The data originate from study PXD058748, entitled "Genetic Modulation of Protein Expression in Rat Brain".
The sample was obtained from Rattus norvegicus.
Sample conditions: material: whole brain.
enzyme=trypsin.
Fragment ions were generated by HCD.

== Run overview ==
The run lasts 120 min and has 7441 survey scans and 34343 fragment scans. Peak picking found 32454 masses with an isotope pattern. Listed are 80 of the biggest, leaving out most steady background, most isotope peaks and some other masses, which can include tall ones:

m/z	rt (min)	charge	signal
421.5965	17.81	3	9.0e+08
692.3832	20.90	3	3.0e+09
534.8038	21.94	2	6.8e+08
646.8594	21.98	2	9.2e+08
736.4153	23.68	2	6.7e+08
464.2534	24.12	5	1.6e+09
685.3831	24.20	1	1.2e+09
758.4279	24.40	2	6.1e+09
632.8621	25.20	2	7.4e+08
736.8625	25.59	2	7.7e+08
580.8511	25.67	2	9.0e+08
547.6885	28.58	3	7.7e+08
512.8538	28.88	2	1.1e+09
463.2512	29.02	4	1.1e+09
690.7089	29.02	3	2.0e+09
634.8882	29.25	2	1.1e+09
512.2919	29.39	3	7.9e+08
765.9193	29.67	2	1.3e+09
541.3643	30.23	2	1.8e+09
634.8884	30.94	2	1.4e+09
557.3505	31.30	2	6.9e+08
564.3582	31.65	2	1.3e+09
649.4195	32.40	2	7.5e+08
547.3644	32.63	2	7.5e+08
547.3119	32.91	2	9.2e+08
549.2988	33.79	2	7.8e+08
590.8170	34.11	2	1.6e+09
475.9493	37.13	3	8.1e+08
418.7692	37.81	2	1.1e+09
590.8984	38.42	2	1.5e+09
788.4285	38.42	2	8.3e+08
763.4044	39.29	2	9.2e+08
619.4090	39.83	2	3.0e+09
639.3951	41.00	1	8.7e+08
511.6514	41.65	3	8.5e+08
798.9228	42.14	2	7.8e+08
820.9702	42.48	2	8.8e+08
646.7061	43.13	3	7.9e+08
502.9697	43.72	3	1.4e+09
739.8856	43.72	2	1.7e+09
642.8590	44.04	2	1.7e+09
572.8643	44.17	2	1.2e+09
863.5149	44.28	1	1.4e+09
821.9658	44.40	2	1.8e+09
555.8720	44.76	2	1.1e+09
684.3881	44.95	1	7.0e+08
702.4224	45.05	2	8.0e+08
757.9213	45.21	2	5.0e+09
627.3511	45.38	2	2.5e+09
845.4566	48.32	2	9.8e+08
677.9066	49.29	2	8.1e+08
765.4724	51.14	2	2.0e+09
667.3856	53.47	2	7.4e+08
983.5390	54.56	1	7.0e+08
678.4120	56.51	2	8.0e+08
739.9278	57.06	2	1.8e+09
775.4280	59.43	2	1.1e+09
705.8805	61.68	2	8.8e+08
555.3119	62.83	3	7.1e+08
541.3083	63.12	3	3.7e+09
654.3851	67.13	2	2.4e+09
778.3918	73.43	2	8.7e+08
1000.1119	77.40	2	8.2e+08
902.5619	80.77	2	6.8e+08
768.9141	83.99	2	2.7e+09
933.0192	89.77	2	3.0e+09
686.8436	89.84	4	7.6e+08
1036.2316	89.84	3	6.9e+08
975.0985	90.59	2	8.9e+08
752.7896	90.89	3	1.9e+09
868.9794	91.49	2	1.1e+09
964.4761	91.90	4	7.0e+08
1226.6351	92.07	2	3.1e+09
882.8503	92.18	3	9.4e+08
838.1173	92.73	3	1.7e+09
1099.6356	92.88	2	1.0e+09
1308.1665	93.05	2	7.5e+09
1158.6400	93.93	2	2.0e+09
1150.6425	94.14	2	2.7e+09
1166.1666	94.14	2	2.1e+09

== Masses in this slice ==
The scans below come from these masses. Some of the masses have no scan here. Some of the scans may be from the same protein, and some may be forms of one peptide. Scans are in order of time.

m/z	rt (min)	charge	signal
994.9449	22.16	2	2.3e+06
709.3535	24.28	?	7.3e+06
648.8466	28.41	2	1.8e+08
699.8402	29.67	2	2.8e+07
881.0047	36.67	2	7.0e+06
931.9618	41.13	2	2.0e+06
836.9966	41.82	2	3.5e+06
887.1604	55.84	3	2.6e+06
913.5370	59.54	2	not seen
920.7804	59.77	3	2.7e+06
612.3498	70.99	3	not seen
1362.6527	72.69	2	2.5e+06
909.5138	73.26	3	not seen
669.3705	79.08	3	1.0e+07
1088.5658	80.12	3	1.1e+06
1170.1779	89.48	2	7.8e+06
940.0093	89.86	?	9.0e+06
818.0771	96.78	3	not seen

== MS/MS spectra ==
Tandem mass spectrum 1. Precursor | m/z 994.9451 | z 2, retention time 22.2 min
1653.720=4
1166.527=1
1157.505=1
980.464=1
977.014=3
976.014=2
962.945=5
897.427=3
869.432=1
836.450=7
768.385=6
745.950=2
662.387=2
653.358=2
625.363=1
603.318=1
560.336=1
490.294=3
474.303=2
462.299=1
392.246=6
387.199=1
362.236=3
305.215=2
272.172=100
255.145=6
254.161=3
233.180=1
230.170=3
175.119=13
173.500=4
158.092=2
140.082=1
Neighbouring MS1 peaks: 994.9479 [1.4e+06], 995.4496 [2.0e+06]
Candidate peptides:
1. [TMTpro]-GQYDEM[Oxidation]GESVADDPR [very high]
Assigned peaks: 175.119 (y1+); 272.172 (y2+); 387.199 (y3+); 362.236 (b1+); 490.294 (b2+); 653.358 (b3+); 768.385 (b4+); 897.427 (b5+); 158.092 (y1-NH3+); 254.161 (y2-H2O+); 255.145 (y2-NH3+); 1157.505 (y11-CH4SO+); 980.464 (b6-CH4SO+); 1166.527 (b8-CH4SO+); 1653.720 (b13-CH4SO+); 462.299 (a2+); 625.363 (a3+); 869.432 (a5+); 962.945 (precursor-CH4SO++); 305.215 (tag ion)

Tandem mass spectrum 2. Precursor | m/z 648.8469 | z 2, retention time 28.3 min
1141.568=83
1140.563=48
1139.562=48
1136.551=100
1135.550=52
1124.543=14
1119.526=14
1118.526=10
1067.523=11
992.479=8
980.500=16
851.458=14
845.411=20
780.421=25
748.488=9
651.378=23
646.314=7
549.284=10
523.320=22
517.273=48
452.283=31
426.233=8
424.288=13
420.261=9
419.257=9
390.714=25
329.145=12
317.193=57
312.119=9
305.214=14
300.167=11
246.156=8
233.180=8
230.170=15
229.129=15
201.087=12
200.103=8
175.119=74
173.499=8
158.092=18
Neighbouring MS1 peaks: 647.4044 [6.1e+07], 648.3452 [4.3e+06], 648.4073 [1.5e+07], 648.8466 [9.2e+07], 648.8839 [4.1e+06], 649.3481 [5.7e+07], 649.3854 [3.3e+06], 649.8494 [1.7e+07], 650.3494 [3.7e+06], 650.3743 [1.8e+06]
Candidate peptides:
1. [TMTpro]-FAQEAEAAR [very high]
Assigned peaks: 175.119 (y1+); 246.156 (y2+); 317.193 (y3+); 517.273 (y5+); 646.314 (y6+); 845.411 (y8+); 452.283 (b1+); 523.320 (b2+); 651.378 (b3+); 780.421 (b4+); 851.458 (b5+); 980.500 (b6+); 158.092 (y1-NH3+); 229.129 (y2-NH3+); 300.167 (y3-NH3+); 424.288 (a1+); 200.103 (internal AQ); 201.087 (internal EA); 329.145 (internal AQE); 305.214 (tag ion)

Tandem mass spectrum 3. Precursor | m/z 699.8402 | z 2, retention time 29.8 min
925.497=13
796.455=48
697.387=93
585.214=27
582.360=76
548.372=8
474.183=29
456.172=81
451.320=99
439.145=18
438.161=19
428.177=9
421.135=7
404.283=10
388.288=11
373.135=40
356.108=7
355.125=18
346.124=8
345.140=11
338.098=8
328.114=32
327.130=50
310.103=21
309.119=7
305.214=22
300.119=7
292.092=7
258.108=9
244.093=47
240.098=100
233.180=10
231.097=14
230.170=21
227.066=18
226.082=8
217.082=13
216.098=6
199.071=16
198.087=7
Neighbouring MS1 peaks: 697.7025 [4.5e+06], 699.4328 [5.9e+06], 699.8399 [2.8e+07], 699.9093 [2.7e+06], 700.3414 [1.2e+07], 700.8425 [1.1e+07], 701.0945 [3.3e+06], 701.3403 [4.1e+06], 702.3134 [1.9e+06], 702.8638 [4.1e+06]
Candidate peptides:
1. [Acetyl]-SQDTEVDMK[TMTpro] [very high]
Assigned peaks: 451.320 (y1+); 582.360 (y2+); 697.387 (y3+); 796.455 (y4+); 925.497 (y5+); 258.108 (b2+); 373.135 (b3+); 474.183 (b4+); 240.098 (b2-H2O+); 355.125 (b3-H2O+); 356.108 (b3-NH3+); 456.172 (b4-H2O+); 585.214 (b5-H2O+); 345.140 (a3+); 199.071 (internal DT-H2O); 216.098 (internal QD-CO); 217.082 (internal DT); 231.097 (internal TE); 244.093 (internal QD); 328.114 (internal DTE-H2O); 346.124 (internal DTE); 305.214 (tag ion)

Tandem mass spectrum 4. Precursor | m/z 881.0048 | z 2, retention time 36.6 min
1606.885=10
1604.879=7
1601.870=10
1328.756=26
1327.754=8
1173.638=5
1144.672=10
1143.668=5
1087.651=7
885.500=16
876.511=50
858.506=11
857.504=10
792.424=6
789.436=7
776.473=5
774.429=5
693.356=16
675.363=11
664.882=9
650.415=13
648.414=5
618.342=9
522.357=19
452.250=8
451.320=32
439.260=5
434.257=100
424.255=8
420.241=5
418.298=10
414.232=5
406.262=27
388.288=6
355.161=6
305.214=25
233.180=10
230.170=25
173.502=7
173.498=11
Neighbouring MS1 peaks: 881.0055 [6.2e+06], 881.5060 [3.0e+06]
Candidate peptides:
1. [TMTpro]-EPSGPLPEQAK[TMTpro] [very high]
Assigned peaks: 451.320 (y1+); 522.357 (y2+); 650.415 (y3+); 876.511 (y5+); 1143.668 (y8+); 1327.754 (y10+); 434.257 (b1+); 618.342 (b3+); 675.363 (b4+); 885.500 (b6+); 858.506 (y5-H2O+); 406.262 (a1+); 857.504 (a6+); 355.161 (internal PEQ); 452.250 (internal PSGPL); 305.214 (tag ion)

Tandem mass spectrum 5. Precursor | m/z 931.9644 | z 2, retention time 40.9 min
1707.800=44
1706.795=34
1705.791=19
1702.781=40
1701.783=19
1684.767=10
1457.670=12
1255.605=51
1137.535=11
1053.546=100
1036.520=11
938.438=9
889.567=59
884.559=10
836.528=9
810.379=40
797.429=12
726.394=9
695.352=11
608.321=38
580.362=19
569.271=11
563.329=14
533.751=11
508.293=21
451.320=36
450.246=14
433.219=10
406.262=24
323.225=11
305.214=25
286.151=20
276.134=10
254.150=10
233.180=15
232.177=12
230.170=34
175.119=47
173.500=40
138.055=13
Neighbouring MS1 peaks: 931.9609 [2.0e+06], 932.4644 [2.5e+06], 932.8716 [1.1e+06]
Candidate peptides:
1. [TMTpro]-TSDSDQQAYLFQR [very high]
Assigned peaks: 175.119 (y1+); 450.246 (y3+); 563.329 (y4+); 726.394 (y5+); 797.429 (y6+); 1053.546 (y8+); 1255.605 (y10+); 1457.670 (y12+); 406.262 (b1+); 608.321 (b3+); 695.352 (b4+); 810.379 (b5+); 938.438 (b6+); 1137.535 (b8+); 286.151 (y2-NH3+); 433.219 (y3-NH3+); 1036.520 (y8-NH3+); 276.134 (internal FQ); 305.214 (tag ion)

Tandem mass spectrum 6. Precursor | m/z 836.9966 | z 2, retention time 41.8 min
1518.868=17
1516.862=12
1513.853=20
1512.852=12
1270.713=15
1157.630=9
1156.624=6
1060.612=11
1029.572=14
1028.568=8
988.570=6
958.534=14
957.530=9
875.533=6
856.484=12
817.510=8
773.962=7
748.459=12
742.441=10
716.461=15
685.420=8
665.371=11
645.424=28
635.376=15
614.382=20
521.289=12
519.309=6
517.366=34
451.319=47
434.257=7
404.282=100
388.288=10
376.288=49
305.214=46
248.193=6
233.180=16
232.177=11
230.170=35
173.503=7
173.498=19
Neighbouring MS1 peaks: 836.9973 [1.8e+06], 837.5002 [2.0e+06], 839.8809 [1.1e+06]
Candidate peptides:
1. [TMTpro]-VIQATGGGAYK[TMTpro] [very high]
Assigned peaks: 451.319 (y1+); 614.382 (y2+); 685.420 (y3+); 742.441 (y4+); 856.484 (y6+); 957.530 (y7+); 1028.568 (y8+); 1156.624 (y9+); 404.282 (b1+); 517.366 (b2+); 645.424 (b3+); 716.461 (b4+); 817.510 (b5+); 988.570 (b8+); 376.288 (a1+); 305.214 (tag ion); 1157.630 (y9+ iso1)

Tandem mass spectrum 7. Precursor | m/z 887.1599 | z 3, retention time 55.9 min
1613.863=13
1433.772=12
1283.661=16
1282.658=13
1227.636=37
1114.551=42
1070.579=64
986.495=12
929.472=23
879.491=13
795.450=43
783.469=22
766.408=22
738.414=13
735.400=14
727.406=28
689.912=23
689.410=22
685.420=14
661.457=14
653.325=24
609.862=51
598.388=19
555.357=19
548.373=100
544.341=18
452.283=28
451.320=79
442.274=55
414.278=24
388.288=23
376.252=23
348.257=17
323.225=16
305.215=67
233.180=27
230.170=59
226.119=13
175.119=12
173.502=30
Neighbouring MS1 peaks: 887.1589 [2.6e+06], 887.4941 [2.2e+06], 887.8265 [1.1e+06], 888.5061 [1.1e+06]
Candidate peptides:
1. [TMTpro]-HLGDAFK[TMTpro]PDPNSSSFK[TMTpro] [very high]
Assigned peaks: 451.320 (y1+); 598.388 (y2+); 685.420 (y3+); 1070.579 (y7+); 1282.658 (y9+); 442.274 (b1+); 555.357 (b2+); 727.406 (b4+); 689.410 (b7++); 795.450 (b9++); 414.278 (a1+); 305.215 (tag ion); 689.912 (b7++ iso1); 1283.661 (y9+ iso1)

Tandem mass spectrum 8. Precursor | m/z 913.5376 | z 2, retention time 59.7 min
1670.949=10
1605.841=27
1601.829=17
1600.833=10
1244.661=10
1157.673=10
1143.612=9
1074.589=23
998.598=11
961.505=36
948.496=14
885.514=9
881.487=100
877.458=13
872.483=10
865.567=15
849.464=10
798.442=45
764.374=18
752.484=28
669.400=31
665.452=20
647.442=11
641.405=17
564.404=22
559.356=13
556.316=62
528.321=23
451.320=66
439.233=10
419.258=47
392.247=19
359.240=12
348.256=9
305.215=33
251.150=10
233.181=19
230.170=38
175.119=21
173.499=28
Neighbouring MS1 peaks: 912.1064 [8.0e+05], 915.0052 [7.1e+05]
Candidate peptides:
1. [TMTpro]-NHLEYLSTLK[TMTpro] [very high]
Assigned peaks: 451.320 (y1+); 564.404 (y2+); 665.452 (y3+); 752.484 (y4+); 865.567 (y5+); 1157.673 (y7+); 419.258 (b1+); 556.316 (b2+); 669.400 (b3+); 798.442 (b4+); 961.505 (b5+); 1074.589 (b6+); 647.442 (y3-H2O+); 1143.612 (b7-H2O+); 1244.661 (b8-H2O+); 528.321 (a2+); 641.405 (a3+); 251.150 (internal HL); 305.215 (tag ion)

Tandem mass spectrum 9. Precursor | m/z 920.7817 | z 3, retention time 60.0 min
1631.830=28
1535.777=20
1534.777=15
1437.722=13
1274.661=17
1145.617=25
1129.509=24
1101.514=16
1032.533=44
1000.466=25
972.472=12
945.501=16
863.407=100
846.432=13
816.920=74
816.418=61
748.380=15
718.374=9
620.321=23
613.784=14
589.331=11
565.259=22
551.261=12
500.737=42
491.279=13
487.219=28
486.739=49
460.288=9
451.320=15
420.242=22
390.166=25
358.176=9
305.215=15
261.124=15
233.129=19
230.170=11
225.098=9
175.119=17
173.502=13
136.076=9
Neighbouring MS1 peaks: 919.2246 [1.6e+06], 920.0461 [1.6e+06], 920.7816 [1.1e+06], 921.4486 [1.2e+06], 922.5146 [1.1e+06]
Candidate peptides:
1. [TMTpro]-DAEQDHEPPYEISVQEEITAR [very high]
Assigned peaks: 175.119 (y1+); 460.288 (y4+); 589.331 (y5+); 718.374 (y6+); 846.432 (y7+); 945.501 (y8+); 1032.533 (y9+); 1145.617 (y10+); 1274.661 (y11+); 1437.722 (y12+); 1534.777 (y13+); 1631.830 (y14+); 816.418 (y14++); 420.242 (b1+); 491.279 (b2+); 620.321 (b3+); 748.380 (b4+); 863.407 (b5+); 1000.466 (b6+); 500.737 (b6++); 1129.509 (b7+); 565.259 (b7++); 613.784 (b8++); 972.472 (a6+); 1101.514 (a7+); 233.129 (internal PY-CO); 261.124 (internal PY); 358.176 (internal PPY); 390.166 (internal PYE); 487.219 (internal EPPY); 136.076 (Imm-Y); 305.215 (tag ion); 816.920 (y14++ iso1); 1535.777 (y13+ iso1)

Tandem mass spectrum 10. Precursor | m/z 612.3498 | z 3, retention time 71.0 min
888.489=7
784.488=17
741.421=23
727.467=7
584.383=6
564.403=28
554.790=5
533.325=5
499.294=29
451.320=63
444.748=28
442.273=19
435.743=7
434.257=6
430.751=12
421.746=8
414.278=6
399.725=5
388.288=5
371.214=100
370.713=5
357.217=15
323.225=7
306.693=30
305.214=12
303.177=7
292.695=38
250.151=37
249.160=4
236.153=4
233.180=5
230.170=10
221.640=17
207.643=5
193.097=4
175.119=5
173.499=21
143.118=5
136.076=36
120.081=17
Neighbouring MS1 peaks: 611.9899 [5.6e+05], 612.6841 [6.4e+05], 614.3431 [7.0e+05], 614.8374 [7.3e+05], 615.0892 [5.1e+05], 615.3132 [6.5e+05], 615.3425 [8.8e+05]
Candidate peptides:
1. [TMTpro]-HGLEFYGYIK[TMTpro] [very high]
Assigned peaks: 451.320 (y1+); 564.403 (y2+); 727.467 (y3+); 784.488 (y4+); 442.273 (b1+); 221.640 (b1++); 499.294 (b2+); 250.151 (b2++); 306.693 (b3++); 741.421 (b4+); 371.214 (b4++); 888.489 (b5+); 444.748 (b5++); 554.790 (b7++); 435.743 (b5-H2O++); 414.278 (a1+); 584.383 (a3+); 120.081 (Imm-F); 136.076 (Imm-Y); 305.214 (tag ion)

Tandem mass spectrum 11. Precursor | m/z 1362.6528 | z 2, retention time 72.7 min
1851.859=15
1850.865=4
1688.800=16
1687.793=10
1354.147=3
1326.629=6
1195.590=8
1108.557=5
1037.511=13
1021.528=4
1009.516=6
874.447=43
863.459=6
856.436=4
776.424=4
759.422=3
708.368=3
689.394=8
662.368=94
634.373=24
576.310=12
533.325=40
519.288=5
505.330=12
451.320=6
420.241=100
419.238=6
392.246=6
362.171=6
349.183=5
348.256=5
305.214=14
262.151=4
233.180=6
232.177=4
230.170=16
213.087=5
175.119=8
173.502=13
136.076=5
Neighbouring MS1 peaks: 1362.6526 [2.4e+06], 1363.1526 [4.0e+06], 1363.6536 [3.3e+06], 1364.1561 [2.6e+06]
Candidate peptides:
1. [TMTpro]-DLEPDYPTYMSSGTSSIGGISSR [very high]
Assigned peaks: 175.119 (y1+); 262.151 (y2+); 349.183 (y3+); 519.288 (y5+); 576.310 (y6+); 689.394 (y7+); 776.424 (y8+); 863.459 (y9+); 1021.528 (y11+); 1108.557 (y12+); 1195.590 (y13+); 1326.629 (y14+); 1687.793 (y17+); 1850.865 (y18+); 420.241 (b1+); 533.325 (b2+); 662.368 (b3+); 759.422 (b4+); 874.447 (b5+); 1037.511 (b6+); 856.436 (b5-H2O+); 392.246 (a1+); 505.330 (a2+); 634.373 (a3+); 1009.516 (a6+); 1354.147 (precursor-NH3++); 213.087 (internal PD); 362.171 (internal YPT); 136.076 (Imm-Y); 305.214 (tag ion); 1688.800 (y17+ iso1)

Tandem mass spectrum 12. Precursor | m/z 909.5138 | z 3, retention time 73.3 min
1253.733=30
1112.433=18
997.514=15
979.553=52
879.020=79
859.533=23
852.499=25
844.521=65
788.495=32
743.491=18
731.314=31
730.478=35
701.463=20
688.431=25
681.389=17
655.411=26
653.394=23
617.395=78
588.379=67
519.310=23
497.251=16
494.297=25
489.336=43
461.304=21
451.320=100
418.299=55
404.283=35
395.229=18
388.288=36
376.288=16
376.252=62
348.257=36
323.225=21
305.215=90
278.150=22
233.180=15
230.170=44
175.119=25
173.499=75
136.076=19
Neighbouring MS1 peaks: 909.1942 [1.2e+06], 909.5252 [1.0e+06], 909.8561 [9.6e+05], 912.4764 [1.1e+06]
Candidate peptides:
1. [TMTpro]-AIQINPAFADAHSNLASIHK[TMTpro] [very high]
Assigned peaks: 451.320 (y1+); 588.379 (y2+); 701.463 (y3+); 788.495 (y4+); 859.533 (y5+); 376.252 (b1+); 489.336 (b2+); 617.395 (b3+); 730.478 (b4+); 844.521 (b5+); 348.257 (a1+); 305.215 (tag ion)

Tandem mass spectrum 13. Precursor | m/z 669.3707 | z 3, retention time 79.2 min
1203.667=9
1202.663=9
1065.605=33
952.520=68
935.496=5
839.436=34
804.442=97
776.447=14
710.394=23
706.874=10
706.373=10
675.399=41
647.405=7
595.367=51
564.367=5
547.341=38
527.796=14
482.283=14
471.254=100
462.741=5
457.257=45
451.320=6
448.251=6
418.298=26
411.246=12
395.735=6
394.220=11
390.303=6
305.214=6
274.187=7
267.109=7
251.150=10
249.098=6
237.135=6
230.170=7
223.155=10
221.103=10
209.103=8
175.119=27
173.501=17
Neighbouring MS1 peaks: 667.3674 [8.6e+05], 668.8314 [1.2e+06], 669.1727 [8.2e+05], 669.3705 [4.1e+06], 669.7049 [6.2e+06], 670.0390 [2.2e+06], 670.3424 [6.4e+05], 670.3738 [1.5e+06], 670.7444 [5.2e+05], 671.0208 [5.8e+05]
Candidate peptides:
1. [TMTpro]-LEQEHLLEDIAHVR [very high]
Assigned peaks: 175.119 (y1+); 274.187 (y2+); 411.246 (y3+); 482.283 (y4+); 595.367 (y5+); 710.394 (y6+); 839.436 (y7+); 952.520 (y8+); 1065.605 (y9+); 1202.663 (y10+); 418.298 (b1+); 547.341 (b2+); 675.399 (b3+); 804.442 (b4+); 471.254 (b5++); 527.796 (b6++); 706.373 (b9++); 394.220 (y3-NH3+); 935.496 (y8-NH3+); 462.741 (b5-NH3++); 390.303 (a1+); 647.405 (a3+); 776.447 (a4+); 209.103 (internal AH); 223.155 (internal HL-CO); 237.135 (internal HV); 249.098 (internal EH-H2O); 251.150 (internal HL); 267.109 (internal EH); 305.214 (tag ion); 706.874 (b9++ iso1); 1203.667 (y10+ iso1)

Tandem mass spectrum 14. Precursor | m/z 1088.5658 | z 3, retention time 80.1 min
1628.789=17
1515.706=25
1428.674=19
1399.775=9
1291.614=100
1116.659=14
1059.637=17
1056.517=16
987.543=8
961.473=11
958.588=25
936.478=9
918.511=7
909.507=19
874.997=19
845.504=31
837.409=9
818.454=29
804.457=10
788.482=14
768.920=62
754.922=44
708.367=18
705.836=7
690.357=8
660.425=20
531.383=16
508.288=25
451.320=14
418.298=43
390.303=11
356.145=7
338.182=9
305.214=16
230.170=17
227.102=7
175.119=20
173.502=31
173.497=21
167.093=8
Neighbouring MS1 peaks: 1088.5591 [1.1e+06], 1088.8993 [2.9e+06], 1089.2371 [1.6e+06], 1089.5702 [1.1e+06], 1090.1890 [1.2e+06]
Candidate peptides:
1. [TMTpro]-LLEQGITGPEGHVLSHPEEVEAEAVYR [very high]
Assigned peaks: 175.119 (y1+); 338.182 (y2+); 508.288 (y4+); 708.367 (y6+); 837.409 (y7+); 936.478 (y8+); 1291.614 (y11+); 1428.674 (y12+); 1515.706 (y13+); 1628.789 (y14+); 961.473 (y17++); 418.298 (b1+); 531.383 (b2+); 660.425 (b3+); 788.482 (b4+); 845.504 (b5+); 958.588 (b6+); 1059.637 (b7+); 1116.659 (b8+); 1399.775 (b11+); 768.920 (b12++); 818.454 (b13++); 874.997 (b14++); 918.511 (b15++); 690.357 (y6-H2O+); 705.836 (y12-H2O++); 909.507 (b15-H2O++); 390.303 (a1+); 227.102 (internal PE); 356.145 (internal PEE); 305.214 (tag ion)

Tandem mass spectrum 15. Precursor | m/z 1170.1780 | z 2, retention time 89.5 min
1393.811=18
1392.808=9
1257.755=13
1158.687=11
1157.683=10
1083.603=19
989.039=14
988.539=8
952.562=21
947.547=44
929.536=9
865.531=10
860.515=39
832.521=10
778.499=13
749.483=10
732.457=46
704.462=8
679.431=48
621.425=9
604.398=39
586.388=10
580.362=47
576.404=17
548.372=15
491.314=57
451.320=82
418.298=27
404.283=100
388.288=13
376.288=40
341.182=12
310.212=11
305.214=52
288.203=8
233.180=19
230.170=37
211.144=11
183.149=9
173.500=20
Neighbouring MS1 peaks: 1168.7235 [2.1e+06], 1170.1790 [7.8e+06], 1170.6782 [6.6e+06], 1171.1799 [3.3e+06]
Candidate peptides:
1. [TMTpro]-VSLQQSPLVMSSVVEK[TMTpro] [very high]
Assigned peaks: 451.320 (y1+); 580.362 (y2+); 679.431 (y3+); 778.499 (y4+); 865.531 (y5+); 952.562 (y6+); 1083.603 (y7+); 1392.808 (y10+); 404.283 (b1+); 491.314 (b2+); 604.398 (b3+); 732.457 (b4+); 860.515 (b5+); 947.547 (b6+); 1157.683 (b8+); 586.388 (b3-H2O+); 929.536 (b6-H2O+); 376.288 (a1+); 576.404 (a3+); 704.462 (a4+); 832.521 (a5+); 183.149 (internal PL-CO); 211.144 (internal PL); 310.212 (internal PLV); 305.214 (tag ion); 1158.687 (b8+ iso1)

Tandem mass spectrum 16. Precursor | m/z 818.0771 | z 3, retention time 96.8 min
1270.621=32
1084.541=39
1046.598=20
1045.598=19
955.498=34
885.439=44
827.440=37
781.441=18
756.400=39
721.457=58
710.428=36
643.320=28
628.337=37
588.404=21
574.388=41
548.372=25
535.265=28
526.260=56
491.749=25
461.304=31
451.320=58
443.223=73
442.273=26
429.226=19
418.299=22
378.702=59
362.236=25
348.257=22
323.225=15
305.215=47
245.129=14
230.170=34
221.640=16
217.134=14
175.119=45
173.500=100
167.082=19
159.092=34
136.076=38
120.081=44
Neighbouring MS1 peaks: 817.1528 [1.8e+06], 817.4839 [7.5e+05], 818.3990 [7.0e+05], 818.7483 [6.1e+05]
Candidate peptides:
1. [TMTpro]-HGEQEPSLWEQALSYFAR [very high]
Assigned peaks: 175.119 (y1+); 643.320 (y5+); 827.440 (y7+); 955.498 (y8+); 1084.541 (y9+); 1270.621 (y10+); 442.273 (b1+); 221.640 (b1++); 628.337 (b3+); 756.400 (b4+); 378.702 (b4++); 885.439 (b5+); 443.223 (b5++); 491.749 (b6++); 535.265 (b7++); 526.260 (b7-H2O++); 120.081 (Imm-F); 136.076 (Imm-Y); 159.092 (Imm-W); 305.215 (tag ion)

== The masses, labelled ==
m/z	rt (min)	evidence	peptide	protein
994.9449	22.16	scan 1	[TMTpro]-GQYDEM[Oxidation]GESVADDPR	Pclo
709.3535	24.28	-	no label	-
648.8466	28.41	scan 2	[TMTpro]-FAQEAEAAR	Nefh
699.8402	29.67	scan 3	[Acetyl]-SQDTEVDMK[TMTpro]	Slc3a2
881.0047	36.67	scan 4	[TMTpro]-EPSGPLPEQAK[TMTpro]	Pclo
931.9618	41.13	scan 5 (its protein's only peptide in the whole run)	[TMTpro]-TSDSDQQAYLFQR	Optn (rests on one peptide)
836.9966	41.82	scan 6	[TMTpro]-VIQATGGGAYK[TMTpro]	Pank4
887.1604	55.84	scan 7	[TMTpro]-HLGDAFK[TMTpro]PDPNSSSFK[TMTpro]	Traf3
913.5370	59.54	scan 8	[TMTpro]-NHLEYLSTLK[TMTpro]	Slc3a2
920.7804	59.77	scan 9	[TMTpro]-DAEQDHEPPYEISVQEEITAR	Pank4
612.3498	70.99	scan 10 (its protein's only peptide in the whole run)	[TMTpro]-HGLEFYGYIK[TMTpro]	Prmt3 (rests on one peptide)
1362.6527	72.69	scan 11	[TMTpro]-DLEPDYPTYMSSGTSSIGGISSR	Pclo
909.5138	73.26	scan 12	[TMTpro]-AIQINPAFADAHSNLASIHK[TMTpro]	Ogt
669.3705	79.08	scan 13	[TMTpro]-LEQEHLLEDIAHVR	Nefh
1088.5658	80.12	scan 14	[TMTpro]-LLEQGITGPEGHVLSHPEEVEAEAVYR	Dpysl4
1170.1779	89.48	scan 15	[TMTpro]-VSLQQSPLVMSSVVEK[TMTpro]	Pclo
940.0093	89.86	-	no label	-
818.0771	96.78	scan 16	[TMTpro]-HGEQEPSLWEQALSYFAR	Vps11

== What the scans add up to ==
- Scans 1, 4, 11 and 15: 4 peptides of Protein piccolo (Pclo, Q9JKS6). These scans cover residues 689-699, 3366-3380, 4157-4179 and 4576-4591 of its 5085 residues.
- Scans 2 and 13: 2 peptides of Neurofilament heavy polypeptide (Nefh, P16884). These scans cover residues 165-178 and 201-209 of its 1072 residues.
- Scans 3 and 8: 2 peptides of Amino acid transporter heavy chain SLC3A2 (Slc3a2, Q794F9). These scans cover residues 2-10 and 139-148 of its 527 residues.
- Scans 6 and 9: 2 peptides of 4'-phosphopantetheine phosphatase (Pank4, Q923S8). These scans cover residues 70-90 and 119-129 of its 773 residues.